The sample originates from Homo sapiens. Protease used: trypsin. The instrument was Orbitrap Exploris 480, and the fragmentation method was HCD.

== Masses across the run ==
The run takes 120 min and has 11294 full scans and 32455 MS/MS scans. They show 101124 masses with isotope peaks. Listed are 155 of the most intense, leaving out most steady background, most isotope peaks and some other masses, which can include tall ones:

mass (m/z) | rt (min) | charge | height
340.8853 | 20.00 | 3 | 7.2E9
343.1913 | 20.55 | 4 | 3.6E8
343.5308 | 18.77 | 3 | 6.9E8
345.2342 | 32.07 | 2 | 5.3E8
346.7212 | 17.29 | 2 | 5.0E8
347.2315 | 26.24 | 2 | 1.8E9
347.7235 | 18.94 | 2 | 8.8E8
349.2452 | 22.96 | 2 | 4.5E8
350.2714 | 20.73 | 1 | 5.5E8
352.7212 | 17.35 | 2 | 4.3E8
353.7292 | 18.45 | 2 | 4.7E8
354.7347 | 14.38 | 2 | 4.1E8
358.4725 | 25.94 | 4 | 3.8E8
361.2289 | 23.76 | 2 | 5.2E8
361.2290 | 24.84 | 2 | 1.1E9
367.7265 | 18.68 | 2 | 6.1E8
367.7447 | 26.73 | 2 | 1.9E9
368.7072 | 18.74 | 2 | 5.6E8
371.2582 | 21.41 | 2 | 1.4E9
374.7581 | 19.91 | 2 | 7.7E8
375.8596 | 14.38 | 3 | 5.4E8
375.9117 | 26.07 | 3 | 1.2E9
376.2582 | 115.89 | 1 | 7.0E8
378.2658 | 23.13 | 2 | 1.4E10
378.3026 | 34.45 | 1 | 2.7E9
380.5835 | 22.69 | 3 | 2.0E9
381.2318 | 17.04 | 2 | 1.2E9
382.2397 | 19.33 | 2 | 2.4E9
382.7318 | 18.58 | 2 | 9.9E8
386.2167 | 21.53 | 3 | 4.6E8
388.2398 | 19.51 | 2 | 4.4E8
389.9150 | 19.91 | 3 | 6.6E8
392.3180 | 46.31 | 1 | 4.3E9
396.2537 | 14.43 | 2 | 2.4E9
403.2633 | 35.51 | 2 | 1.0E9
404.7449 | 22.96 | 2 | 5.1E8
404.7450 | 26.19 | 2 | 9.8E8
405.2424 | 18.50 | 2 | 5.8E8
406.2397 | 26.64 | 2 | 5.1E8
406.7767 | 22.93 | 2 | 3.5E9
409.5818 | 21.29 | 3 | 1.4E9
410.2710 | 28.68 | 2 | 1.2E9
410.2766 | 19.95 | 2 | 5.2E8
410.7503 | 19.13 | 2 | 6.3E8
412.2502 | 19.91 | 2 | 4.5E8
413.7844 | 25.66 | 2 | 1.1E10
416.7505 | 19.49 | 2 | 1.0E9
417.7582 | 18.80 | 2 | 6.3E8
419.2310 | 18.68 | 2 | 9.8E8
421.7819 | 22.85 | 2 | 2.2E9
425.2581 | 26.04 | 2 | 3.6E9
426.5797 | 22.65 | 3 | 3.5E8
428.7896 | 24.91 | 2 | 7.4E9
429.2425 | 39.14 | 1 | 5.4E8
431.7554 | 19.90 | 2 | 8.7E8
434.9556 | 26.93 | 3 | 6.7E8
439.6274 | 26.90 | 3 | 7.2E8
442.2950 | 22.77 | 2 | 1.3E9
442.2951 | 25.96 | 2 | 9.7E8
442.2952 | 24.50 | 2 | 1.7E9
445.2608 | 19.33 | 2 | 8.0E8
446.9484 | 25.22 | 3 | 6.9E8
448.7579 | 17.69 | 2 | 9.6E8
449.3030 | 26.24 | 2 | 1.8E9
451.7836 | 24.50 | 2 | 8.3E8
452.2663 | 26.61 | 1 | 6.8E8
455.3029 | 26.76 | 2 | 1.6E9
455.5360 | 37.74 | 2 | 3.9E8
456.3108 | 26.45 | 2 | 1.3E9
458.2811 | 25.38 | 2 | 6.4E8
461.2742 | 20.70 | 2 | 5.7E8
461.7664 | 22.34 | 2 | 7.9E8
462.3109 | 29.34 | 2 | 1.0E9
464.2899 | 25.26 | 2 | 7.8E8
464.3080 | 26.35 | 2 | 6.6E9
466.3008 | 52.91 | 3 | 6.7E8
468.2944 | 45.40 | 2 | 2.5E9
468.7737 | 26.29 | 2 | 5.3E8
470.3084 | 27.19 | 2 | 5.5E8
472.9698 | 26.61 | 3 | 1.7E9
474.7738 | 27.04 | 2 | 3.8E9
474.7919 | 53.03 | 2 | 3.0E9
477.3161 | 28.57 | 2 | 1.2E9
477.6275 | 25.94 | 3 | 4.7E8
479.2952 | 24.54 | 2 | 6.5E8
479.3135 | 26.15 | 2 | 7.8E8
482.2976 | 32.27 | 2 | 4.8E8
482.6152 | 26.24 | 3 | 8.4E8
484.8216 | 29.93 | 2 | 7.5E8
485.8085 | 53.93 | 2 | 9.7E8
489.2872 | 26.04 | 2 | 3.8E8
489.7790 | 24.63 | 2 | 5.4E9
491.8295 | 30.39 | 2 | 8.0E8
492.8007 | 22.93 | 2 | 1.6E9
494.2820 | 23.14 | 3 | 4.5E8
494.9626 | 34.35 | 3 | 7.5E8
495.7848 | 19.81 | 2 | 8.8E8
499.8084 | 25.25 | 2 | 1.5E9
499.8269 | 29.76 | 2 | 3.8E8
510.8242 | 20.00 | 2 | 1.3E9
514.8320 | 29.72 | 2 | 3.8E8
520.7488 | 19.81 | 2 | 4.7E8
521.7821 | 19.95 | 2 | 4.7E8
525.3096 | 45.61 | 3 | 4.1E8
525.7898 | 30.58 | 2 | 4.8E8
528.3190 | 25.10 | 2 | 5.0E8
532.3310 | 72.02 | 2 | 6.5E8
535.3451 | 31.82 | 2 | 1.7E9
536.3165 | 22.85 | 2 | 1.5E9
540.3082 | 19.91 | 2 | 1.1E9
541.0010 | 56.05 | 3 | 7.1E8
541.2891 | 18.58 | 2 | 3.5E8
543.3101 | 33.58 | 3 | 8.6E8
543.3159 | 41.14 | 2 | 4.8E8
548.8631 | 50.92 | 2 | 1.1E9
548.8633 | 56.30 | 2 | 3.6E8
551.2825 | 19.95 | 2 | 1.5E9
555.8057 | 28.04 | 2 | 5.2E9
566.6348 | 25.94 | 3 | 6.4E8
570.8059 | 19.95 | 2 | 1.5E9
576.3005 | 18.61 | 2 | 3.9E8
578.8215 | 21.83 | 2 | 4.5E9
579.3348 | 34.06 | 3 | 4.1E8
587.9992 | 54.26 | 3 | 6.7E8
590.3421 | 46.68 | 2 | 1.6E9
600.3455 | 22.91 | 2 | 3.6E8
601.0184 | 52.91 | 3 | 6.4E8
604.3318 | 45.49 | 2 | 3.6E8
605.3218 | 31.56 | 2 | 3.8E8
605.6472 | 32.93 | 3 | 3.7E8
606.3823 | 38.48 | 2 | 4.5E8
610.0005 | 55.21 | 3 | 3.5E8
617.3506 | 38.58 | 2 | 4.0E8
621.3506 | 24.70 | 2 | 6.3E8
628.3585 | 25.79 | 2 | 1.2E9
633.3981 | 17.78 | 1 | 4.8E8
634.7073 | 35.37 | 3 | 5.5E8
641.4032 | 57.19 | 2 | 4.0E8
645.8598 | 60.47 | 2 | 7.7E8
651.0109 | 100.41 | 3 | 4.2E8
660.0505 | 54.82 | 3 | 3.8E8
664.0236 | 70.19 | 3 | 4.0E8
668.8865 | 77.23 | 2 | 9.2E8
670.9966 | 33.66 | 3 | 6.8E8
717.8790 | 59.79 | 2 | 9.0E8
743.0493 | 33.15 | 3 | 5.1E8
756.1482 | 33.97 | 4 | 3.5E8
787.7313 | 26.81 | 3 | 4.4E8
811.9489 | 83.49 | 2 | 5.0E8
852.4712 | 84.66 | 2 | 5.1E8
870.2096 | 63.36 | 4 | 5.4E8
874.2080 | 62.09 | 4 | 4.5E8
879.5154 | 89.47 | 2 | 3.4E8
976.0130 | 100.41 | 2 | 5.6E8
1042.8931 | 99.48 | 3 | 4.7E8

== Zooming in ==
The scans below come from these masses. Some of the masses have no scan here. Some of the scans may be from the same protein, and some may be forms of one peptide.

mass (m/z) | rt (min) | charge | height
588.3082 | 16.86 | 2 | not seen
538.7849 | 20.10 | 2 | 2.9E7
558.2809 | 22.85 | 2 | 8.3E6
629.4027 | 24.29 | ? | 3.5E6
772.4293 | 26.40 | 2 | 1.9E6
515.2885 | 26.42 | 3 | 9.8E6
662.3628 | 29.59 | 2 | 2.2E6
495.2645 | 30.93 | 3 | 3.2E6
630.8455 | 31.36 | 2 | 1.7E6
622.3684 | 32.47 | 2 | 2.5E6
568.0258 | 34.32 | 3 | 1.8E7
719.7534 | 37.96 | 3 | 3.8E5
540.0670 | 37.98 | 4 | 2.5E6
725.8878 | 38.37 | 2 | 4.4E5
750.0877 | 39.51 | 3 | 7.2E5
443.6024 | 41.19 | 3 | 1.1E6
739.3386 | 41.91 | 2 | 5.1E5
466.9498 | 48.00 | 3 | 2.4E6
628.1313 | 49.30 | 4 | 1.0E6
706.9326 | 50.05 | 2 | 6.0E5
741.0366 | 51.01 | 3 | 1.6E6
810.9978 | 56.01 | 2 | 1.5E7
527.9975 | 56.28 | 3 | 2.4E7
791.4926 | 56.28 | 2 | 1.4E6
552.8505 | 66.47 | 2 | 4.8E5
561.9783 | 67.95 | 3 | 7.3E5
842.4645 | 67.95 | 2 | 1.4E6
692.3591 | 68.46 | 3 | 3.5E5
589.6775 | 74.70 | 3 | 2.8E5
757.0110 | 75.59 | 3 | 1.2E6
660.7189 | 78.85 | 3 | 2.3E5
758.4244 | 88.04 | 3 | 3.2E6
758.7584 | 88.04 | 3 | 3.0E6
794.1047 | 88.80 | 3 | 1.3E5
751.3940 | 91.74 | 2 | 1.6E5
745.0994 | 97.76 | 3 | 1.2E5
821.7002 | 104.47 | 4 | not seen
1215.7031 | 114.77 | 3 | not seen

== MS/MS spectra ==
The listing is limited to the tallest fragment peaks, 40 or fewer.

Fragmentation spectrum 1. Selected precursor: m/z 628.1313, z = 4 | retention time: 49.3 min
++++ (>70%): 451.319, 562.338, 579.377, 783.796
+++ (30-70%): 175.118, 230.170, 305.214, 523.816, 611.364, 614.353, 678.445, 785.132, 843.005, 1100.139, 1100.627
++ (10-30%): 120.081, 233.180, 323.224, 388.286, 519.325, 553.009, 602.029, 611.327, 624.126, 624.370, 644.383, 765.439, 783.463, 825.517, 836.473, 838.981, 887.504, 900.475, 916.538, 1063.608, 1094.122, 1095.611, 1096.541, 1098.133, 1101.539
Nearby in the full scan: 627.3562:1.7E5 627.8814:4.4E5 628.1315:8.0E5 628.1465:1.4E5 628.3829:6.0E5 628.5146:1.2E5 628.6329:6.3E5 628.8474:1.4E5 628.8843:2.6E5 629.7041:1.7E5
Interpretation: (tmtpro)-K(tmtpro)K(tmtpro)EEQEFVQK(tmtpro)
Reliability: 98%
Close rivals: none in contention
Fragment assignments: 451.319: y(1)+ | 562.338: b(6)+++ | 579.377: y(2)+ | 678.445: y(3)+ | 611.364: b(7)+++ | 305.214: intact tag | 843.005: b(6)++ | 120.081: imm(F) | 825.517: y(4)+ | 916.538: b(7)++ | 644.383: b(8)+++ | 519.325: b(5)+++

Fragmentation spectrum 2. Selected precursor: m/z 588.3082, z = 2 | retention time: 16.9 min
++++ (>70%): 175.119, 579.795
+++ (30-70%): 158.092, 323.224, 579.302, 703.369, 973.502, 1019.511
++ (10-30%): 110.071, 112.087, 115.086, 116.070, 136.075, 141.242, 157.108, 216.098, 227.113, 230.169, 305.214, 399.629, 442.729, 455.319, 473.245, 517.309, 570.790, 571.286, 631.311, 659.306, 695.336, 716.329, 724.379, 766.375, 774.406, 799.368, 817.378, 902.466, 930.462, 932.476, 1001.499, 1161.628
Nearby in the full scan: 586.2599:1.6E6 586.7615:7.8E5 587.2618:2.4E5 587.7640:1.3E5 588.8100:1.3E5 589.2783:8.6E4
Interpretation: RSSAAGEGTLAR
Reliability: 99%
Close rivals: none in contention
Fragment assignments: 175.119: y(1)+ | 579.795: parent-NH3++ | 1019.511: y(11)+ | 973.502: a(11)+ | 579.302: parent-H2O++ | 158.092: y(1)-NH3+ | 703.369: y(7)+ | 1001.499: b(11)+ | 774.406: y(8)+ | 932.476: y(10)+ | 930.462: b(10)+ | 817.378: b(9)+ | 112.087: imm(R-NH3) | 517.309: y(5)+ | 659.306: b(7)+ | 227.113: b(2)-NH3+ | 631.311: a(7)+ | 157.108: y(1)-H2O+ | 716.329: b(8)+ | 902.466: a(10)+ | 799.368: b(9)-H2O+ | 473.245: b(5)+

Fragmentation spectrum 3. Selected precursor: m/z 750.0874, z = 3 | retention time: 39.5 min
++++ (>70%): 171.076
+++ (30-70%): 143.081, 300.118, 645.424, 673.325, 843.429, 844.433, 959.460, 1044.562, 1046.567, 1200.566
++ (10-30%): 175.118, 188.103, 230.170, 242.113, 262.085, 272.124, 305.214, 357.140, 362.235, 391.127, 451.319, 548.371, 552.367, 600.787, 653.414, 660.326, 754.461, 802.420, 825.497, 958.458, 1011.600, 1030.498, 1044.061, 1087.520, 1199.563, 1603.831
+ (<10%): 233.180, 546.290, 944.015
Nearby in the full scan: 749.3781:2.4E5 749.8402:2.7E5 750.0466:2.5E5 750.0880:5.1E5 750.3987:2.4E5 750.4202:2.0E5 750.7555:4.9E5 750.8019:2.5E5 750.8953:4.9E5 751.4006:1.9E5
Interpretation: (tmtpro)-GPSGSASSRPGVSATPPK(tmtpro)
Reliability: 90%
Close rivals: none in contention
Fragment assignments: 645.424: y(3)+ | 451.319: y(1)+ | 362.235: b(1)+ | 305.214: intact tag | 802.420: b(15)++ | 548.371: y(2)+ | 1603.831: b(15)+ | 944.015: y(17)++ | 546.290: b(9)++

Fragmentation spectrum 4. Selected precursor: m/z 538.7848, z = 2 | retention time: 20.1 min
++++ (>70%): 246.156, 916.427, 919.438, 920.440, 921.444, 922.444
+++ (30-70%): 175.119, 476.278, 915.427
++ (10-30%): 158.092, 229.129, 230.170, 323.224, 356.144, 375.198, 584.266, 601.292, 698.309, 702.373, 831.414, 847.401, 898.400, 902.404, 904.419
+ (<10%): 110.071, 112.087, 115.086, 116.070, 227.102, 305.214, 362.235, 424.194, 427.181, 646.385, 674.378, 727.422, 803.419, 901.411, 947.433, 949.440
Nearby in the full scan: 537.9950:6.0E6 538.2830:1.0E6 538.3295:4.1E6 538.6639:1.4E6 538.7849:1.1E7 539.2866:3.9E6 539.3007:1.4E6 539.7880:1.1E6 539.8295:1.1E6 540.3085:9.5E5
Interpretation: (tmtpro)-GNPEEAR
Reliability: 99%
Close rivals: none in contention
Fragment assignments: 246.156: y(2)+ | 476.278: b(2)+ | 175.119: y(1)+ | 831.414: b(5)+ | 702.373: b(4)+ | 375.198: y(3)+ | 158.092: y(1)-NH3+ | 601.292: y(5)+ | 356.144: PEE internal | 584.266: y(5)-NH3+ | 229.129: y(2)-NH3+ | 698.309: y(6)-NH3+ | 803.419: a(5)+ | 112.087: imm(R-NH3) | 674.378: a(4)+ | 305.214: intact tag | 427.181: PEEA internal | 362.235: b(1)+

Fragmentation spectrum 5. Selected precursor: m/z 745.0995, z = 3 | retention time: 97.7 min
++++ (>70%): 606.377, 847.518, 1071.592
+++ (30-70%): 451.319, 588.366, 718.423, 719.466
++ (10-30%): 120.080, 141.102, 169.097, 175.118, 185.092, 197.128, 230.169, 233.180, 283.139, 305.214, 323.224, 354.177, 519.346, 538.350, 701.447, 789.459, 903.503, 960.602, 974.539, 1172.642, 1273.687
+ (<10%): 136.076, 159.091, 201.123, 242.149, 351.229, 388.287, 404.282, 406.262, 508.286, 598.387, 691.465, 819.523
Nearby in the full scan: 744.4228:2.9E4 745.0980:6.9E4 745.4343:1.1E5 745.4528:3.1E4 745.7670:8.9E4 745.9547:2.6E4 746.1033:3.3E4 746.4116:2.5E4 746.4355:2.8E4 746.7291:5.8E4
Interpretation: (tmtpro)-TLSLQLTTPANAPIGLYR
Reliability: 99%
Close rivals: none in contention
Fragment assignments: 1071.592: y(10)+ | 606.377: b(3)+ | 847.518: b(5)+ | 719.466: b(4)+ | 718.423: y(6)+ | 588.366: b(3)-H2O+ | 175.118: y(1)+ | 903.503: y(8)+ | 519.346: b(2)+ | 283.139: PAN internal | 974.539: y(9)+ | 960.602: b(6)+ | 169.097: PA internal | 305.214: intact tag | 789.459: y(7)+ | 141.102: PA-CO internal | 701.447: b(4)-H2O+ | 1273.687: y(12)+ | 354.177: PANA internal | 1172.642: y(11)+ | 508.286: y(4)+ | 242.149: LQ internal | 136.076: imm(Y) | 819.523: a(5)+ | 691.465: a(4)+ | 406.262: b(1)+ | 201.123: LS internal

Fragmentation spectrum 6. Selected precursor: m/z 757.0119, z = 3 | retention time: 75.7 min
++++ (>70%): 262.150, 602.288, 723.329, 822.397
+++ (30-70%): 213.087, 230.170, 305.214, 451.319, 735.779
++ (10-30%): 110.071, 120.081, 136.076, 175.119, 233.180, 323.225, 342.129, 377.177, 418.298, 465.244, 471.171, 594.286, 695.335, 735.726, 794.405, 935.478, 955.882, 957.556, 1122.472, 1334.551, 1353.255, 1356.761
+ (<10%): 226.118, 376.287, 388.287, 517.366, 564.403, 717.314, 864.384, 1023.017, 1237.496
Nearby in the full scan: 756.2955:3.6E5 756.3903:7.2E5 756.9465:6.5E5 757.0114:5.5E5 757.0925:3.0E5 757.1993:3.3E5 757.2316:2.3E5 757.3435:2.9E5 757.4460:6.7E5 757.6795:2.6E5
Interpretation: (tmtpro)-C(cam)EEVIPDEEFDPQN(deam)SR
Reliability: 98%
Close rivals: none in contention
Fragment assignments: 723.329: b(3)+ | 822.397: b(4)+ | 602.288: y(5)+ | 262.150: y(2)+ | 305.214: intact tag | 213.087: PD internal | 935.478: b(5)+ | 175.119: y(1)+ | 120.081: imm(F) | 794.405: a(4)+ | 1334.551: y(11)+ | 594.286: b(2)+ | 342.129: PDE internal | 377.177: y(3)+ | 471.171: PDEE internal | 695.335: a(3)+ | 1122.472: y(9)+ | 465.244: b(1)+ | 864.384: y(7)+ | 717.314: y(6)+ | 226.118: PQ internal | 1237.496: y(10)+

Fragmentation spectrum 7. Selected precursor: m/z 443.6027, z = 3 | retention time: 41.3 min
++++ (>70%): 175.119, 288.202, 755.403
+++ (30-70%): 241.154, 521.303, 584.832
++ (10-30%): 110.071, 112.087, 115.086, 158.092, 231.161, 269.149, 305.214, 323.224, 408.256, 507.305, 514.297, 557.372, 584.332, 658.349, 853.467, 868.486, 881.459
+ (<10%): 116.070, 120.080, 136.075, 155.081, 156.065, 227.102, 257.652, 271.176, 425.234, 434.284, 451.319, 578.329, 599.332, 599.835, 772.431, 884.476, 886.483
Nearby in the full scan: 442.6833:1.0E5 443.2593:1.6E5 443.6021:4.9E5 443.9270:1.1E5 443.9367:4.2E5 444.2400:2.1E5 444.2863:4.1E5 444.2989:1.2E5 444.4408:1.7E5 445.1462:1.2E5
Interpretation: (tmtpro)-RIPGSPEIR
Reliability: 99%
Close rivals: none in contention
Fragment assignments: 175.119: y(1)+ | 288.202: y(2)+ | 755.403: y(7)+ | 521.303: b(7)++ | 231.161: b(1)++ | 868.486: y(8)+ | 658.349: y(6)+ | 557.372: b(2)-NH3+ | 158.092: y(1)-NH3+ | 514.297: y(4)+ | 408.256: b(5)++ | 305.214: intact tag | 112.087: imm(R-NH3) | 271.176: y(2)-NH3+ | 155.081: PG internal | 227.102: PE internal | 257.652: y(4)++

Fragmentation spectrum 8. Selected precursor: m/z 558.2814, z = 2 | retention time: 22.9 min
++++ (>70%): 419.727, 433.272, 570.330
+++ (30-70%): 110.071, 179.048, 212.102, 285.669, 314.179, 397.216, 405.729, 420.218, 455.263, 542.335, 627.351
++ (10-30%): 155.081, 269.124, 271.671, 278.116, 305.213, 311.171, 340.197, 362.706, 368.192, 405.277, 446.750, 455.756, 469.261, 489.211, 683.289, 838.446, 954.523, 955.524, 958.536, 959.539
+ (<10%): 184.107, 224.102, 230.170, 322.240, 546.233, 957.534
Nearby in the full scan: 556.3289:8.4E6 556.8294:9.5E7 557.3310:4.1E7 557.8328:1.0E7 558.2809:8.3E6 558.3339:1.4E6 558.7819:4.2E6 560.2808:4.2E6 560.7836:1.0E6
Interpretation: (tmtpro)-QHGPNVC(cam)
Reliability: 99%
Close rivals: none in contention
Fragment assignments: 419.727: b(5)++ | 433.272: b(1)+ | 570.330: b(2)+ | 627.351: b(3)+ | 110.071: imm(H) | 179.048: y(1)+ | 212.102: PN internal | 542.335: a(2)+ | 269.124: GPN internal | 405.277: a(1)+ | 469.261: b(6)++ | 278.116: y(2)+ | 362.706: b(4)++ | 683.289: y(6)+ | 368.192: GPNV internal | 305.213: intact tag | 311.171: PNV internal | 489.211: y(4)+ | 155.081: GP internal | 838.446: b(5)+ | 184.107: PN-CO internal | 546.233: y(5)+

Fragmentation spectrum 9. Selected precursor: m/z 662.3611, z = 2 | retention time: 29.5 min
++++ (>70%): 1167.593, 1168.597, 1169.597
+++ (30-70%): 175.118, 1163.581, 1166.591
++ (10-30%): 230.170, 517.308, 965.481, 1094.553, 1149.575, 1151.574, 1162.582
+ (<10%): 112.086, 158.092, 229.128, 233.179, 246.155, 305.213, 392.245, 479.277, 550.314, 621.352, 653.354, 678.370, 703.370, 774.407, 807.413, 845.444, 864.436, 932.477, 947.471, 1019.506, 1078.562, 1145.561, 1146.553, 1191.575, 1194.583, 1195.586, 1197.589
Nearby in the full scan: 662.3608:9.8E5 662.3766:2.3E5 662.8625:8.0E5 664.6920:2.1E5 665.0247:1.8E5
Compared with scan 2, this peptide measures about 148.11 Da heavier. The peaks in common include that scan's y(1)+, y(5)+, y(7)+, y(8)+ and y(10)+. Shifted by that mass: scan 2's b(5)+ to 621.352 (b(4)+ here), b(7)+ to 807.413 (b(6)+ here), b(8)+ to 864.436 (b(7)+ here), b(9)+ to 965.481 (b(8)+ here), b(10)+ to 1078.562 (b(9)+ here).
Interpretation: (tmtpro)-SSAAGEGTLAR
Reliability: 99%
Close rivals: none in contention
Fragment assignments: 175.118: y(1)+ | 517.308: y(5)+ | 965.481: b(8)+ | 932.477: y(10)+ | 807.413: b(6)+ | 621.352: b(4)+ | 864.436: b(7)+ | 550.314: b(3)+ | 158.092: y(1)-NH3+ | 305.213: intact tag | 678.370: b(5)+ | 653.354: parent-H2O++ | 703.370: y(7)+ | 392.245: b(1)+ | 774.407: y(8)+ | 845.444: y(9)+ | 229.128: y(2)-NH3+ | 947.471: b(8)-H2O+ | 246.155: y(2)+ | 112.086: imm(R-NH3) | 1078.562: b(9)+ | 479.277: b(2)+

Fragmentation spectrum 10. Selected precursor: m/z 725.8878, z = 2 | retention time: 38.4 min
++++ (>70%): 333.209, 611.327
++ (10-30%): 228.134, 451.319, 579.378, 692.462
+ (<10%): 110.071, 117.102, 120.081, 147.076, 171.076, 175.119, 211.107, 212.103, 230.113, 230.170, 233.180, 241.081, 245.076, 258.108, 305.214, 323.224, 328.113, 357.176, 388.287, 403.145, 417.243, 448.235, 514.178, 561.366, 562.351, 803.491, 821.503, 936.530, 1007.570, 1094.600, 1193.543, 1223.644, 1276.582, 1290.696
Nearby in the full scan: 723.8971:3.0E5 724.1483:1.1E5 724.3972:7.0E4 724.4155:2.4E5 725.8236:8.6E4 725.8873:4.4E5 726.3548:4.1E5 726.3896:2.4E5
Interpretation: VQESADELQK(tmtpro)
Reliability: 99%
Close rivals: none in contention
Fragment assignments: 451.319: y(1)+ | 579.378: y(2)+ | 228.134: b(2)+ | 692.462: y(3)+ | 936.530: y(5)+ | 821.503: y(4)+ | 562.351: y(2)-NH3+ | 211.107: b(2)-NH3+ | 305.214: intact tag | 1094.600: y(7)+ | 1007.570: y(6)+ | 1223.644: y(8)+ | 357.176: b(3)+ | 403.145: ESAD internal | 803.491: y(4)-H2O+ | 561.366: y(2)-H2O+

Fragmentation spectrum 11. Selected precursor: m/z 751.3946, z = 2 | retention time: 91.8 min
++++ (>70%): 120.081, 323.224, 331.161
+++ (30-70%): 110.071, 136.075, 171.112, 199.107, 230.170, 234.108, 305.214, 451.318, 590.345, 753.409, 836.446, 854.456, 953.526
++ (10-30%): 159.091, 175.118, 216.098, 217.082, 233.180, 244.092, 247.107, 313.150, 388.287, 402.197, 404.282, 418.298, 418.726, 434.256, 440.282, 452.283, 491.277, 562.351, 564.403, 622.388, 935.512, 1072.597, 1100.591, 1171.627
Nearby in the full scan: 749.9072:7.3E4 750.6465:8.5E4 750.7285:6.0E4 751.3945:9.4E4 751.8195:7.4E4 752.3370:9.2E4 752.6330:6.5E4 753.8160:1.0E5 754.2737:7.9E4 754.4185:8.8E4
Interpretation: (tmtpro)-EGVYTVFAPTN
Reliability: 99%
Close rivals: none in contention
Fragment assignments: 120.081: imm(F) | 331.161: y(3)+ | 199.107: PT internal | 854.456: b(5)+ | 305.214: intact tag | 953.526: b(6)+ | 136.075: imm(Y) | 590.345: b(3)+ | 753.409: b(4)+ | 836.446: b(5)-H2O+ | 171.112: PT-CO internal | 234.108: y(2)+ | 935.512: b(6)-H2O+ | 1100.591: b(7)+ | 562.351: a(3)+ | 491.277: b(2)+ | 217.082: y(2)-NH3+ | 216.098: y(2)-H2O+ | 434.256: b(1)+ | 402.197: y(4)+ | 313.150: y(3)-H2O+ | 1072.597: a(7)+ | 1171.627: b(8)+

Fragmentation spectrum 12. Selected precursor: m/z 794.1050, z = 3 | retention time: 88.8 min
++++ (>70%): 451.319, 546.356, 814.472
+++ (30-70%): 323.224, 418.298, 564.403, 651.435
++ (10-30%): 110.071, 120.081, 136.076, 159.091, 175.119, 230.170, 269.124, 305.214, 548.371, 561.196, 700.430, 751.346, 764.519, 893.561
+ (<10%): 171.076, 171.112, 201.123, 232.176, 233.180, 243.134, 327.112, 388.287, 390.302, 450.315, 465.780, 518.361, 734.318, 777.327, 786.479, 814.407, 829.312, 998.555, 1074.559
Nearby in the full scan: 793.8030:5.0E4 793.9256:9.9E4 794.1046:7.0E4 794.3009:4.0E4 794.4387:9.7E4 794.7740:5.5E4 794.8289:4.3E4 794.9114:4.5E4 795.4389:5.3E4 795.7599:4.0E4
Interpretation: (tmtpro)-IQPGNPSC(cam)TDLELSLK(tmtpro)
Reliability: 99%
Close rivals: none in contention
Fragment assignments: 814.472: b(5)+ | 451.319: y(1)+ | 546.356: b(2)+ | 651.435: y(3)+ | 418.298: b(1)+ | 564.403: y(2)+ | 561.196: PSC(cam)TD internal | 764.519: y(4)+ | 305.214: intact tag | 893.561: y(5)+ | 700.430: b(4)+ | 269.124: PGN internal | 243.134: LE internal | 998.555: b(7)+ | 518.361: a(2)+ | 390.302: a(1)+ | 201.123: LS internal | 786.479: a(5)+

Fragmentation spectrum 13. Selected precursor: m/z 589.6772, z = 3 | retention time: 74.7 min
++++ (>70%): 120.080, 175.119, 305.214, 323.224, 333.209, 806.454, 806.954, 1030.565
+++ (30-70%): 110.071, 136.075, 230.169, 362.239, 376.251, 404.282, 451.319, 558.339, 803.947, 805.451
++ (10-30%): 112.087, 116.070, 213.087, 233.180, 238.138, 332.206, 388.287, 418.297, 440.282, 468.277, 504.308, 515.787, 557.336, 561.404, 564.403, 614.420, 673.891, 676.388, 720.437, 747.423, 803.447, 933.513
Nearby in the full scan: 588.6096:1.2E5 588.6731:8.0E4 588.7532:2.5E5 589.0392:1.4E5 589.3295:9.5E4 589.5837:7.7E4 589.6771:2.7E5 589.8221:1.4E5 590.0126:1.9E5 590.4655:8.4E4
Interpretation: (tmtpro)-YLRPPNTSLFVR
Reliability: 80%
Close rivals: none of these (20%)
Fragment assignments: 120.080: imm(F) | 1030.565: y(9)+ | 305.214: intact tag | 175.119: y(1)+ | 136.075: imm(Y) | 515.787: y(9)++ | 673.891: b(9)++ | 747.423: b(10)++ | 468.277: b(1)+ | 440.282: a(1)+ | 720.437: b(3)-NH3+ | 933.513: y(8)+ | 112.087: imm(R-NH3)

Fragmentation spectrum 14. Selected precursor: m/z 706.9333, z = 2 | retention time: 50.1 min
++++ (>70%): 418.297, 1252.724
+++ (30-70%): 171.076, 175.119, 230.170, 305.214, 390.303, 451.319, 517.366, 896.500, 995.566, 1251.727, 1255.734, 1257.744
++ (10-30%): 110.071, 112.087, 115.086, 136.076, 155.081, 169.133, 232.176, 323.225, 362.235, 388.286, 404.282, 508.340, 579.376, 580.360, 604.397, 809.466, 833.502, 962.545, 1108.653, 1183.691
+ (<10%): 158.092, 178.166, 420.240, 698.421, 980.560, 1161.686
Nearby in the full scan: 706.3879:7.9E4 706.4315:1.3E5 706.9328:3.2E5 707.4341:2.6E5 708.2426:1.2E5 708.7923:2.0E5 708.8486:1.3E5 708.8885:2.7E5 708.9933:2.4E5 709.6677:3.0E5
Interpretation: (tmtpro)-IVSTQEK(tmtpro)
Reliability: 75%
Close rivals: none of these (25%)
Fragment assignments: 418.297: b(1)+ | 305.214: intact tag | 517.366: b(2)+ | 995.566: y(6)+ | 896.500: y(5)+ | 451.319: y(1)+ | 390.303: a(1)+ | 809.466: y(4)+ | 962.545: b(6)+ | 604.397: b(3)+ | 580.360: y(2)+ | 833.502: b(5)+ | 698.421: parent-NH3++

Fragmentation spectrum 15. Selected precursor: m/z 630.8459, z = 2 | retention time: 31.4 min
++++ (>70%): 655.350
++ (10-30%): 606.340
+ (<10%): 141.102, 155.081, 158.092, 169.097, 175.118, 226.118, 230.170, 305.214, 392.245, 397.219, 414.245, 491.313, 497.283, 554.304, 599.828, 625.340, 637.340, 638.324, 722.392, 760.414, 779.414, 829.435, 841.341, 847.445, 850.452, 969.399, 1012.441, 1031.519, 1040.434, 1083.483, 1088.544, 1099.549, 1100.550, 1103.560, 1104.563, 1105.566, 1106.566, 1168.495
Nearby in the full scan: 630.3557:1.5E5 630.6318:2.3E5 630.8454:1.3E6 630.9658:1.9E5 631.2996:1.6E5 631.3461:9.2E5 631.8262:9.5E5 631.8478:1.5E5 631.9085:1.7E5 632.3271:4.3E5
Interpretation: (tmtpro)-SVDPGSPAAR
Reliability: 99%
Close rivals: none in contention
Fragment assignments: 655.350: y(7)+ | 606.340: b(3)+ | 175.118: y(1)+ | 638.324: y(7)-NH3+ | 397.219: y(4)-NH3+ | 847.445: b(6)+ | 392.245: b(1)+ | 414.245: y(4)+ | 637.340: y(7)-H2O+ | 305.214: intact tag | 829.435: b(6)-H2O+ | 491.313: b(2)+ | 158.092: y(1)-NH3+ | 169.097: PA internal | 155.081: PG internal | 760.414: b(5)+ | 141.102: PA-CO internal

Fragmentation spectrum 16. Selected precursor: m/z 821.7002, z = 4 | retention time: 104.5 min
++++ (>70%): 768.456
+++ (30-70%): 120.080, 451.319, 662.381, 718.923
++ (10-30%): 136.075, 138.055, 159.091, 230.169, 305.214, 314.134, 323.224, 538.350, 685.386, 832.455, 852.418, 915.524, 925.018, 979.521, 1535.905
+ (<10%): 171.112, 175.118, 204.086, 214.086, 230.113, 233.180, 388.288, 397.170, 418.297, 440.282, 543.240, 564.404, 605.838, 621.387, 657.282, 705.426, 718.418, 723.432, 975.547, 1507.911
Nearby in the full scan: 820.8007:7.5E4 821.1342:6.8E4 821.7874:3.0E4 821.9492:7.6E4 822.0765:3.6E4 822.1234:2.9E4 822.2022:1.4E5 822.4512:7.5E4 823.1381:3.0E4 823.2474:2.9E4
Interpretation: (tmtpro)-FNRPFLMIIVPTDTQNIFFM(ox)SK(tmtpro)
Reliability: 99%
Close rivals: none in contention
Fragment assignments: 768.456: b(10)++ | 718.923: b(9)++ | 120.080: imm(F) | 451.319: y(1)+ | 662.381: b(8)++ | 538.350: y(2)+ | 305.214: intact tag | 925.018: b(13)++ | 685.386: y(3)+ | 915.524: y(5)-CH4SO+ | 832.455: y(4)+ | 979.521: y(5)+ | 314.134: PTD internal | 1535.905: b(10)+ | 621.387: y(3)-CH4SO+ | 1507.911: a(10)+ | 657.282: PTDTQN internal | 605.838: b(7)++ | 543.240: PTDTQ internal | 230.113: TQ internal | 975.547: b(14)++

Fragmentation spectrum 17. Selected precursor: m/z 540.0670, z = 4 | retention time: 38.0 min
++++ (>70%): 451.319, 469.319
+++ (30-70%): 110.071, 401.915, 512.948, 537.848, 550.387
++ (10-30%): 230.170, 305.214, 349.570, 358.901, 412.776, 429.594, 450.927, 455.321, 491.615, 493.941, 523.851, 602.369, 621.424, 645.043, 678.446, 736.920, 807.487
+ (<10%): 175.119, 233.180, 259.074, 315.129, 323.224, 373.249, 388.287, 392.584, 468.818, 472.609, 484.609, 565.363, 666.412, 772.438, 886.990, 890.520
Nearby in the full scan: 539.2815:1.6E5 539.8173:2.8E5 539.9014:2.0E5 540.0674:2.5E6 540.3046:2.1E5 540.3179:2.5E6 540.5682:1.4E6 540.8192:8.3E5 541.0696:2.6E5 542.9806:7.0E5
Interpretation: (tmtpro)-SK(tmtpro)LHEM(ox)EGAVK(tmtpro)
Reliability: 99%
Close rivals: none in contention
Fragment assignments: 451.319: y(1)+ | 469.319: b(3)++ | 110.071: imm(H) | 401.915: b(5)+++ | 550.387: y(2)+ | 537.848: b(4)++ | 512.948: b(8)+++ | 678.446: y(4)+ | 450.927: b(6)+++ | 358.901: b(4)+++ | 412.776: b(2)++ | 621.424: y(3)+ | 807.487: y(5)+ | 305.214: intact tag | 602.369: b(5)++ | 493.941: b(7)+++ | 890.520: y(6)-CH4SO+

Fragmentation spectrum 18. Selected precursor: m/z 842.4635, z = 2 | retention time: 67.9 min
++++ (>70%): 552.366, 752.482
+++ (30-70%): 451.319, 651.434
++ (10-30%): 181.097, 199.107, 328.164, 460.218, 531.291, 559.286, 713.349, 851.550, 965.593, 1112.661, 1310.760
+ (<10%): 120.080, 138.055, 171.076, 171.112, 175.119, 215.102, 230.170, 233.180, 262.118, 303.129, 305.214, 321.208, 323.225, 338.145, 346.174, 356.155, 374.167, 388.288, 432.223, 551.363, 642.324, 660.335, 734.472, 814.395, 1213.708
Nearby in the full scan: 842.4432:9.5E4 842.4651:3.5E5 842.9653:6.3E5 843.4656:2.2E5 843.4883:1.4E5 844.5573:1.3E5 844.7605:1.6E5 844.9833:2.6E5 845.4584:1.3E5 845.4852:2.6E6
Interpretation: STGGAPTFNVTVTK(tmtpro)
Reliability: 99%
Close rivals: none in contention
Fragment assignments: 752.482: y(4)+ | 552.366: y(2)+ | 651.434: y(3)+ | 451.319: y(1)+ | 851.550: y(5)+ | 965.593: y(6)+ | 460.218: PTFN internal | 559.286: PTFNV internal | 199.107: PT internal | 1310.760: y(9)+ | 181.097: PT-H2O internal | 1112.661: y(7)+ | 346.174: a(5)+ | 356.155: b(5)-H2O+ | 171.112: PT-CO internal | 262.118: FN internal | 120.080: imm(F) | 305.214: intact tag | 303.129: b(4)+ | 1213.708: y(8)+ | 374.167: b(5)+ | 171.076: b(2)-H2O+ | 734.472: y(4)-H2O+ | 660.335: PTFNVT internal

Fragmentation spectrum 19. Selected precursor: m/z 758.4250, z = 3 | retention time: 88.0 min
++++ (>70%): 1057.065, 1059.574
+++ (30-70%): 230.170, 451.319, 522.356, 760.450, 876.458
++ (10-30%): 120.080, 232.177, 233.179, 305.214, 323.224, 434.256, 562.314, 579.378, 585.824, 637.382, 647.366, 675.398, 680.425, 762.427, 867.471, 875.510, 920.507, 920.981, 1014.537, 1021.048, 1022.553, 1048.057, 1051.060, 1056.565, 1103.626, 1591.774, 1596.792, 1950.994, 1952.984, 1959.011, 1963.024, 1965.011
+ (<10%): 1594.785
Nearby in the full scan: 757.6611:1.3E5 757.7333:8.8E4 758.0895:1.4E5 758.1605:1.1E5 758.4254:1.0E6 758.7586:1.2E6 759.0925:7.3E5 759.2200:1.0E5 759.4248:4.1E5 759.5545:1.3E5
Interpretation: (tmtpro)-EQLSLLDRFTEDAK(tmtpro)
Reliability: 99%
Close rivals: none in contention
Fragment assignments: 876.458: b(12)++ | 522.356: y(2)+ | 451.319: y(1)+ | 434.256: b(1)+ | 585.824: y(7)++ | 1103.626: b(7)+ | 305.214: intact tag | 120.080: imm(F) | 762.427: b(4)+ | 875.510: b(5)+ | 562.314: b(2)+ | 675.398: b(3)+ | 637.382: y(3)+ | 1014.537: y(6)+ | 867.471: y(5)+ | 920.507: y(13)++

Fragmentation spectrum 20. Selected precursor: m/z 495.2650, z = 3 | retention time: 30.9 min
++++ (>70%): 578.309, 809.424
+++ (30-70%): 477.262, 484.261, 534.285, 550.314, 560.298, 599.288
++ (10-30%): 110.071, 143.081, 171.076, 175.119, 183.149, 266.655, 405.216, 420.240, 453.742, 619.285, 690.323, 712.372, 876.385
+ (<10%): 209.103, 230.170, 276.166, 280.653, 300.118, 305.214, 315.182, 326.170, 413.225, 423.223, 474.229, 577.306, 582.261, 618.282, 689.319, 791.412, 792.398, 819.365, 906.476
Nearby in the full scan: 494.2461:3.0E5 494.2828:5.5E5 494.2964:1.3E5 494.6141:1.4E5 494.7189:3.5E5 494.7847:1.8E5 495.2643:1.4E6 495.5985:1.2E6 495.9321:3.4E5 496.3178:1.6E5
Interpretation: (tmtpro)-DGTPPIDAHTR
Reliability: 99%
Close rivals: none in contention
Fragment assignments: 578.309: b(3)+ | 809.424: y(7)+ | 599.288: y(5)+ | 484.261: y(4)+ | 560.298: b(3)-H2O+ | 477.262: b(2)+ | 550.314: a(3)+ | 712.372: y(6)+ | 175.119: y(1)+ | 405.216: y(7)++ | 420.240: b(1)+ | 453.742: y(8)++ | 110.071: imm(H) | 906.476: y(8)+ | 792.398: y(7)-NH3+ | 413.225: y(3)+ | 276.166: y(2)+ | 423.223: PPID internal | 582.261: y(5)-NH3+ | 305.214: intact tag | 791.412: y(7)-H2O+ | 326.170: PID internal | 209.103: AH internal

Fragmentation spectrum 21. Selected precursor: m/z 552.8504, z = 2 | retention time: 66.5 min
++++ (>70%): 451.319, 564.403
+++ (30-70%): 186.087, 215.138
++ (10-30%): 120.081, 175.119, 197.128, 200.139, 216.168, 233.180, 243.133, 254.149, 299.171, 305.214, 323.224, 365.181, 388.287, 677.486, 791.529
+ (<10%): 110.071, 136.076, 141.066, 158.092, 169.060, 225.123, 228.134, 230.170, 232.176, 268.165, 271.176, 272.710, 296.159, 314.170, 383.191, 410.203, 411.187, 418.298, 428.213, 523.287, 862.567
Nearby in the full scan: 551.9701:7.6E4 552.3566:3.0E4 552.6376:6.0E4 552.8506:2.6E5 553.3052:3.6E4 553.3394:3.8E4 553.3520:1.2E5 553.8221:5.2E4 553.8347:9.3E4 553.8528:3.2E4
Interpretation: ELANILK(tmtpro)
Reliability: 98%
Close rivals: none in contention
Fragment assignments: 564.403: y(2)+ | 451.319: y(1)+ | 215.138: a(2)+ | 186.087: AN internal | 243.133: b(2)+ | 305.214: intact tag | 677.486: y(3)+ | 200.139: NI-CO internal | 299.171: LAN internal | 791.529: y(4)+ | 296.159: b(3)-H2O+ | 225.123: b(2)-H2O+ | 314.170: b(3)+ | 228.134: NI internal | 428.213: b(4)+ | 158.092: AN-CO internal | 523.287: b(5)-H2O+ | 411.187: b(4)-NH3+ | 410.203: b(4)-H2O+ | 862.567: y(5)+

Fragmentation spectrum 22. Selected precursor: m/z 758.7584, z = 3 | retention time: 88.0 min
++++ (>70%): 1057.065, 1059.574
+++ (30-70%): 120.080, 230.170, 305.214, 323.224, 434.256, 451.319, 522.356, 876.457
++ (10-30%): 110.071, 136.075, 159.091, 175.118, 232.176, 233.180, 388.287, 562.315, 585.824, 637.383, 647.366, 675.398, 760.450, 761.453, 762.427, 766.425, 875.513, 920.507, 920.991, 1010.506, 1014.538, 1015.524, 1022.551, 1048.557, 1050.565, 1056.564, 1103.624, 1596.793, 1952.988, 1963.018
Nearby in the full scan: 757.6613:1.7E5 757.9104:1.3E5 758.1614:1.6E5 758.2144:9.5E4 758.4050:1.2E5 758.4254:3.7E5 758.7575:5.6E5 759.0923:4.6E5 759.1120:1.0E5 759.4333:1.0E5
Interpretation: (tmtpro)-EQLSLLDRFTEDAK(tmtpro) picked at isotope +1
Reliability: 99%
Close rivals: none in contention
Fragment assignments: 451.319: y(1)+ | 522.356: y(2)+ | 876.457: b(12)++ | 305.214: intact tag | 434.256: b(1)+ | 120.080: imm(F) | 585.824: y(7)++ | 675.398: b(3)+ | 637.383: y(3)+ | 562.315: b(2)+ | 875.513: b(5)+ | 1103.624: b(7)+ | 1014.538: y(6)+ | 762.427: b(4)+ | 920.507: y(13)++ | 766.425: y(4)+

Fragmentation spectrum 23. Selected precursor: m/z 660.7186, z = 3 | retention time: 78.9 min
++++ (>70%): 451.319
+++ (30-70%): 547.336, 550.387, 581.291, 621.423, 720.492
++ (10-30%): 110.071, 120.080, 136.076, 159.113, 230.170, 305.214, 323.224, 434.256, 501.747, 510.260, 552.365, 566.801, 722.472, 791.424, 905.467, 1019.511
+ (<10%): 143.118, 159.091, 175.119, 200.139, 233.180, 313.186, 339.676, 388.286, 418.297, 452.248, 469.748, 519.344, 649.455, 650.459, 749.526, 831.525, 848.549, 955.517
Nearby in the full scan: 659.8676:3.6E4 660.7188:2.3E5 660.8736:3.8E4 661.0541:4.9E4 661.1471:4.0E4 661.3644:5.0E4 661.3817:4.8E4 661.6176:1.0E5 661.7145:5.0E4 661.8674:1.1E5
Interpretation: (tmtpro)-M(ox)EPLNNLQVAVK(tmtpro)
Reliability: 99%
Close rivals: none in contention
Fragment assignments: 451.319: y(1)+ | 581.291: b(2)+ | 621.423: y(3)+ | 550.387: y(2)+ | 720.492: y(4)+ | 305.214: intact tag | 791.424: b(4)+ | 1019.511: b(6)+ | 905.467: b(5)+ | 955.517: b(6)-CH4SO+ | 452.248: b(1)+ | 831.525: y(5)-NH3+ | 848.549: y(5)+

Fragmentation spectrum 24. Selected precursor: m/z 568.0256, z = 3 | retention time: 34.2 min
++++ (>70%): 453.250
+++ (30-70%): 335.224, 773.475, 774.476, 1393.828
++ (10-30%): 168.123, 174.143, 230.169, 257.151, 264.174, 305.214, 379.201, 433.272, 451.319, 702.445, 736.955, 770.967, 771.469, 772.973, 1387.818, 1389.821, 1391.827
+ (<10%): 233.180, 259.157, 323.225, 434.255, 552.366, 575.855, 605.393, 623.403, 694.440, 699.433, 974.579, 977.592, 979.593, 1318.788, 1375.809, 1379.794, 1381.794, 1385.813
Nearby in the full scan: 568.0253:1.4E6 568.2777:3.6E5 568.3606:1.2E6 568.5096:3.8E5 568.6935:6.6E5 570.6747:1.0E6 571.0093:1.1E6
Interpretation: (tmtpro)-E(me)K(tmtpro)QAATK(tmtpro)
Reliability: 25%
Close rivals: none of these (75%)
Fragment assignments: 305.214: intact tag | 451.319: y(1)+ | 694.440: y(4)+ | 623.403: y(3)+ | 552.366: y(2)+ | 605.393: y(3)-H2O+ | 575.855: b(5)++

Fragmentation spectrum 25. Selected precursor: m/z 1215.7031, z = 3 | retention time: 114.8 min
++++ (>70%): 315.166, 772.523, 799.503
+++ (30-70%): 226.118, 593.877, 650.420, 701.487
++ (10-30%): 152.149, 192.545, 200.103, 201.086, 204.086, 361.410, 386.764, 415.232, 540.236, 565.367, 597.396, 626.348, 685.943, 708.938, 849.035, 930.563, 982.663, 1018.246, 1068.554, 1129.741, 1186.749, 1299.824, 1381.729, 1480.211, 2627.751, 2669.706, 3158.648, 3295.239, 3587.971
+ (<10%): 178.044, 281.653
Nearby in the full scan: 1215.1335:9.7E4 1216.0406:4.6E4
Interpretation: (tmtpro)-ALVIAPLFGIAQVVYFLGIAESLLGLLQDPQA picked at isotope +1
Reliability: 60%
Close rivals: none of these (40%)
Fragment assignments: 772.523: b(5)+ | 315.166: y(3)+ | 701.487: b(4)+ | 982.663: b(7)+ | 1299.824: b(10)+ | 1186.749: b(9)+ | 201.086: y(2)-NH3+ | 200.103: y(2)-H2O+ | 1129.741: b(8)+ | 415.232: PLFG internal | 540.236: y(5)-H2O+

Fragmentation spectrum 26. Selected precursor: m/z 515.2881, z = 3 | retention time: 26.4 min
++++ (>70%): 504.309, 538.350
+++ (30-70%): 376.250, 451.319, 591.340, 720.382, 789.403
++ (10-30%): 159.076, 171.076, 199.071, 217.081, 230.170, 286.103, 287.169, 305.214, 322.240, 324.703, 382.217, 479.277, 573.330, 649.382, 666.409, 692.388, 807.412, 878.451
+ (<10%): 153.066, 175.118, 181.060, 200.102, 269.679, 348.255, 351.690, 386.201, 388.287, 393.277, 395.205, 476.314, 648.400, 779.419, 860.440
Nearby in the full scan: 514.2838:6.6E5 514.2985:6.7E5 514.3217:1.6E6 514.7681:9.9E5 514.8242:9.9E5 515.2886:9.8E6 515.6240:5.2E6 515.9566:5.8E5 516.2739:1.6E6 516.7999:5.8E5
Interpretation: (tmtpro)-AQSESAQSK(tmtpro)
Reliability: 99%
Close rivals: none in contention
Fragment assignments: 538.350: y(2)+ | 504.309: b(2)+ | 451.319: y(1)+ | 376.250: b(1)+ | 720.382: b(4)+ | 591.340: b(3)+ | 789.403: b(5)-H2O+ | 649.382: y(3)-NH3+ | 199.071: SE-H2O internal | 807.412: b(5)+ | 305.214: intact tag | 573.330: b(3)-H2O+ | 666.409: y(3)+ | 324.703: y(3)-H2O++ | 878.451: b(6)+ | 692.388: a(4)+ | 159.076: SA internal | 217.081: SE internal | 200.102: AQ internal | 779.419: a(5)+ | 269.679: y(2)++ | 648.400: y(3)-H2O+ | 476.314: a(2)+ | 860.440: b(6)-H2O+ | 348.255: a(1)+

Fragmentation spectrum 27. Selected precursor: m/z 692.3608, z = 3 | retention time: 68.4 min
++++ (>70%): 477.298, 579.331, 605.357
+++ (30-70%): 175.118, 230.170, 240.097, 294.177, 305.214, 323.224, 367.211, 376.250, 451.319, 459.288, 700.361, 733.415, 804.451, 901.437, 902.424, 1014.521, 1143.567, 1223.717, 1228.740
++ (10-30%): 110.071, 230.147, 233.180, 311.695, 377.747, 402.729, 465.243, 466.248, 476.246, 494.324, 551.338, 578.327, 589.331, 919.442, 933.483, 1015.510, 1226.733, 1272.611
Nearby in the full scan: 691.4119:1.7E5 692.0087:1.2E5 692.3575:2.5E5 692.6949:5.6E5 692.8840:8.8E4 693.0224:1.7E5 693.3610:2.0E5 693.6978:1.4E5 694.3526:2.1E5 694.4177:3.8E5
Interpretation: (tmtpro)-ATQQAEQLSNE(-h2o)LATER
Reliability: 65%
Close rivals: (tmtpro)-ATQQAEQLS(-h2o)NELATER (20%)
Localization is not certain.
Fragment assignments, taking the likeliest candidate: 605.357: b(3)+ | 477.298: b(2)+ | 305.214: intact tag | 376.250: b(1)+ | 733.415: b(4)+ | 175.118: y(1)+ | 901.437: y(8)+ | 804.451: b(5)+ | 459.288: b(2)-H2O+ | 1014.521: y(9)+ | 700.361: y(6)+ | 476.246: y(4)+ | 589.331: y(5)+

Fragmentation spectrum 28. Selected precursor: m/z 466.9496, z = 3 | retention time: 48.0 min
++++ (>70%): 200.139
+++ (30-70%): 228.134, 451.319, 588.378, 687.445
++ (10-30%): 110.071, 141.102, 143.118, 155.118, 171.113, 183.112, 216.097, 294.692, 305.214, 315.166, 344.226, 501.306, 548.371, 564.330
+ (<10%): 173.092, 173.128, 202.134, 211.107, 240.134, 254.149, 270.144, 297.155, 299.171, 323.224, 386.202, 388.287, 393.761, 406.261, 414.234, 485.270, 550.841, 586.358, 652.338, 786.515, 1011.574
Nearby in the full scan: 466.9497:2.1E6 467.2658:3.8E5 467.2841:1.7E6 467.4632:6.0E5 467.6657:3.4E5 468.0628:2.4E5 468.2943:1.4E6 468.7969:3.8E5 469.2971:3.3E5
Interpretation: NLAVSQVVHK(tmtpro)
Reliability: 99%
Close rivals: none in contention
Fragment assignments: 200.139: a(2)+ | 588.378: y(2)+ | 451.319: y(1)+ | 687.445: y(3)+ | 228.134: b(2)+ | 216.097: SQ internal | 294.692: y(2)++ | 315.166: VSQ internal | 110.071: imm(H) | 143.118: AV-CO internal | 501.306: y(6)++ | 344.226: y(3)++ | 305.214: intact tag | 171.113: AV internal | 299.171: b(3)+ | 586.358: y(8)++ | 211.107: b(2)-NH3+ | 393.761: y(4)++ | 786.515: y(4)+ | 485.270: b(5)+ | 297.155: VSQ-H2O internal | 386.202: AVSQ internal | 550.841: y(7)++ | 414.234: VSQV internal

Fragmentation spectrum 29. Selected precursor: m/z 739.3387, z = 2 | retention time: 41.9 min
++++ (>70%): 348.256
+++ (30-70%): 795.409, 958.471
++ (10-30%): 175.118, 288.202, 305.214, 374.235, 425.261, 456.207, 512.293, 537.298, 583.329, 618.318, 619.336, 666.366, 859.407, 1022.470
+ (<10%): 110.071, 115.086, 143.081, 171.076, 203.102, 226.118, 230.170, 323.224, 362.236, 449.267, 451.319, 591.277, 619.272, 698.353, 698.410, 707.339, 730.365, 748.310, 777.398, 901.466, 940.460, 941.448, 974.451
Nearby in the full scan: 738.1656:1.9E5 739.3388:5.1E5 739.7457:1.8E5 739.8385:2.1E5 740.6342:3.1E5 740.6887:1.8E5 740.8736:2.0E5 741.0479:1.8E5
Interpretation: (tmtpro)-C(triox)YEM(ox)ASHLR
Reliability: 90%
Close rivals: none in contention
Fragment assignments: 958.471: y(8)-CH4SO+ | 795.409: y(7)-CH4SO+ | 175.118: y(1)+ | 583.329: y(5)+ | 666.366: y(6)-CH4SO+ | 512.293: y(4)+ | 305.214: intact tag | 456.207: b(1)+ | 1022.470: y(8)+ | 425.261: y(3)+ | 288.202: y(2)+ | 859.407: y(7)+ | 619.272: b(2)+ | 707.339: parent-CH4SO++ | 748.310: b(3)+ | 730.365: y(6)+ | 110.071: imm(H) | 591.277: a(2)+

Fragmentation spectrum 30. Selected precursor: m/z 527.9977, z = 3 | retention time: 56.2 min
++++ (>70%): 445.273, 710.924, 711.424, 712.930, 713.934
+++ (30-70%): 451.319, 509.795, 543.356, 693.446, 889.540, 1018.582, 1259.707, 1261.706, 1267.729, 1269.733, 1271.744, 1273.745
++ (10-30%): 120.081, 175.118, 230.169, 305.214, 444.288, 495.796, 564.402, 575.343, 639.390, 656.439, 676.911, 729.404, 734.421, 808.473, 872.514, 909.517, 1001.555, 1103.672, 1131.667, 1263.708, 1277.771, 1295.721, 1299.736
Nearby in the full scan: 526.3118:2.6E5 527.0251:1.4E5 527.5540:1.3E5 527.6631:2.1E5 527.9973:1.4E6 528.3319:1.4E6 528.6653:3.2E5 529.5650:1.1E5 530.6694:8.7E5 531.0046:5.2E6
Interpretation: (tmtpro)-RVLTDELK(tmtpro)
Reliability: 99%
Close rivals: none in contention
Fragment assignments: 445.273: b(5)++ | 451.319: y(1)+ | 889.540: b(5)+ | 1018.582: b(6)+ | 693.446: y(3)+ | 543.356: b(2)-NH3+ | 509.795: b(6)++ | 564.402: y(2)+ | 656.439: b(3)-NH3+ | 872.514: b(5)-NH3+ | 305.214: intact tag | 1103.672: a(7)+ | 1131.667: b(7)+ | 909.517: y(5)+ | 1001.555: b(6)-NH3+ | 808.473: y(4)+

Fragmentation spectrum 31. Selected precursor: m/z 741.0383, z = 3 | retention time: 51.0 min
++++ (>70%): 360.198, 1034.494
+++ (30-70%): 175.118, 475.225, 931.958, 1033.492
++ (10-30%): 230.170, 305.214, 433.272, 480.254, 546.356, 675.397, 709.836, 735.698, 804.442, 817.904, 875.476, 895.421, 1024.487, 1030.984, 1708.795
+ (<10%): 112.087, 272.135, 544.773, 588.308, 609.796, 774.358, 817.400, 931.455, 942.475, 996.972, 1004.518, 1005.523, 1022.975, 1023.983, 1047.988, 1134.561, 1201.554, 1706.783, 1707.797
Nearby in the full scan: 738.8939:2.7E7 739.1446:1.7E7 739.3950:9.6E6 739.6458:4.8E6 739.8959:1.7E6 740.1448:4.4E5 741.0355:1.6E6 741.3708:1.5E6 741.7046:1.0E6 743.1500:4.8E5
Interpretation: (tmtpro)-QLEEAEEESQRIN(deam)ANR
Reliability: 99%
Close rivals: none in contention
Fragment assignments: 360.198: y(3)+ | 475.225: y(4)+ | 175.118: y(1)+ | 433.272: b(1)+ | 804.442: b(4)+ | 675.397: b(3)+ | 546.356: b(2)+ | 480.254: y(8)++ | 875.476: b(5)+ | 305.214: intact tag | 544.773: y(9)++ | 588.308: y(5)+ | 942.475: y(8)-NH3+ | 1005.523: b(6)+ iso1 | 1004.518: b(6)+ | 272.135: y(2)-NH3+ | 931.455: b(13)++ | 112.087: imm(R-NH3) | 817.400: b(11)++

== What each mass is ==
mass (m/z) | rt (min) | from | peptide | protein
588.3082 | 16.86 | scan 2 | RSSAAGEGTLAR | LTBP2
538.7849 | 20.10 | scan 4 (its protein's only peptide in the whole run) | (tmtpro)-GNPEEAR | BDH2 (rests on one peptide)
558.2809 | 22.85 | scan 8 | (tmtpro)-QHGPNVC(cam) | TGFBI
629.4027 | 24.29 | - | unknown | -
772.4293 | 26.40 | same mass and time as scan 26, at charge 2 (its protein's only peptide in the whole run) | (tmtpro)-AQSESAQSK(tmtpro) | HLA-DRB5 (or a close relative) (rests on one peptide)
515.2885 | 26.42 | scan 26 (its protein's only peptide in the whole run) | (tmtpro)-AQSESAQSK(tmtpro) | HLA-DRB5 (or a close relative) (rests on one peptide)
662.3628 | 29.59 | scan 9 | (tmtpro)-SSAAGEGTLAR | LTBP2
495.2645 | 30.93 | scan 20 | (tmtpro)-DGTPPIDAHTR | TGFBI
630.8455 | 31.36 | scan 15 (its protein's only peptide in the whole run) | (tmtpro)-SVDPGSPAAR | NHERF2 (rests on one peptide)
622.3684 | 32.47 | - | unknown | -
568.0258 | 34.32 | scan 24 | (tmtpro)-E(me)K(tmtpro)QAATK(tmtpro) (only a guess) | MYH11, if the peptide is right
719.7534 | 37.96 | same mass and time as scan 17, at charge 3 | (tmtpro)-SK(tmtpro)LHEM(ox)EGAVK(tmtpro) | MYH11
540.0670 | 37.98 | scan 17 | (tmtpro)-SK(tmtpro)LHEM(ox)EGAVK(tmtpro) | MYH11
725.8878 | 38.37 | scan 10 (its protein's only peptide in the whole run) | VQESADELQK(tmtpro) | ARF5 (rests on one peptide)
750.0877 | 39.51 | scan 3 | (tmtpro)-GPSGSASSRPGVSATPPK(tmtpro) | MAP1S
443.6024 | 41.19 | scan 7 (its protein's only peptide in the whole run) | (tmtpro)-RIPGSPEIR | IGFBP1 (rests on one peptide)
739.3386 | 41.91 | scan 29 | (tmtpro)-C(triox)YEM(ox)ASHLR | PFN1
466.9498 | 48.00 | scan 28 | NLAVSQVVHK(tmtpro) | SERPINA3
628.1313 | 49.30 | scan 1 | (tmtpro)-K(tmtpro)K(tmtpro)EEQEFVQK(tmtpro) | SLK
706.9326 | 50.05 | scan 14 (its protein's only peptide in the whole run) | (tmtpro)-IVSTQEK(tmtpro) (uncertain) | DPP9, if the peptide is right (rests on one peptide)
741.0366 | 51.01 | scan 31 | (tmtpro)-QLEEAEEESQRIN(deam)ANR | MYH11
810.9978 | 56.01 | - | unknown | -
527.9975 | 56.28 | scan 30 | (tmtpro)-RVLTDELK(tmtpro) | TGFBI
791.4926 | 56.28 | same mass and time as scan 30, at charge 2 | (tmtpro)-RVLTDELK(tmtpro) | TGFBI
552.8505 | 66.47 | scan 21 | ELANILK(tmtpro) | TGFBI (or a close relative)
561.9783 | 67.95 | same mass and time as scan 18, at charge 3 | STGGAPTFNVTVTK(tmtpro) | PFN1
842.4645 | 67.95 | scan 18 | STGGAPTFNVTVTK(tmtpro) | PFN1
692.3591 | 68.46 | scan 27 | (tmtpro)-ATQQAEQLSNE(-h2o)LATER (site uncertain) | MYH11
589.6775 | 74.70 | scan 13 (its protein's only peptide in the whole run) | (tmtpro)-YLRPPNTSLFVR (uncertain) | SRSF10, if the peptide is right (rests on one peptide)
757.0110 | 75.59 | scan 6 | (tmtpro)-C(cam)EEVIPDEEFDPQN(deam)SR | LTBP2
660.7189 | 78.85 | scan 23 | (tmtpro)-M(ox)EPLNNLQVAVK(tmtpro) | AP1B1 (or a close relative)
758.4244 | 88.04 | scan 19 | (tmtpro)-EQLSLLDRFTEDAK(tmtpro) | SERPINA3
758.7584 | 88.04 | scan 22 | (tmtpro)-EQLSLLDRFTEDAK(tmtpro) picked at isotope +1 | SERPINA3
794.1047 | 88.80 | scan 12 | (tmtpro)-IQPGNPSC(cam)TDLELSLK(tmtpro) | AP1B1
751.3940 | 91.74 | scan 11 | (tmtpro)-EGVYTVFAPTN | TGFBI
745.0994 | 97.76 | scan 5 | (tmtpro)-TLSLQLTTPANAPIGLYR | TGM2
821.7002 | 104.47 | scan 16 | (tmtpro)-FNRPFLMIIVPTDTQNIFFM(ox)SK(tmtpro) | SERPINA3
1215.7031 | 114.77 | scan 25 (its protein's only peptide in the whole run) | (tmtpro)-ALVIAPLFGIAQVVYFLGIAESLLGLLQDPQA picked at isotope +1 (uncertain) | SLC25A22, if the peptide is right (rests on one peptide)

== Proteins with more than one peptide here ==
- Scans 2, 6 and 9: 3 peptides of Latent-transforming growth factor beta-binding protein 2 (LTBP2, Q14767). These scans cover residues 218-233 and 248-259 of its 1821 residues.
- Scans 8, 11, 20, 21 and 30: 5 peptides of Transforming growth factor-beta-induced protein ig-h3 (TGFBI, Q15582). These scans cover residues 43-49, 179-186, 422-432, 534-544 and 564-570 of its 683 residues. 1 of the peptides could also come from a close relative.
- Scans 12 and 23: 2 peptides of AP-1 complex subunit beta-1 (AP1B1, Q10567). These scans cover residues 806-817 and 914-929 of its 949 residues. 1 of the peptides could also come from a close relative.
- Scans 16, 19, 22 and 28: 3 peptides of Alpha-1-antichymotrypsin (SERPINA3, P01011). These scans cover residues 145-158, 351-360 and 395-416 of its 423 residues.
- Scans 17, 27 and 31: 3 peptides of Myosin-11 (MYH11, P35749). These scans cover residues 1762-1777, 1799-1809 and 1885-1900 of its 1972 residues. Scan 24 may belong here too.
- Scans 18 and 29: 2 peptides of Profilin-1 (PFN1, P07737). These scans cover residues 92-105 and 128-136 of its 140 residues.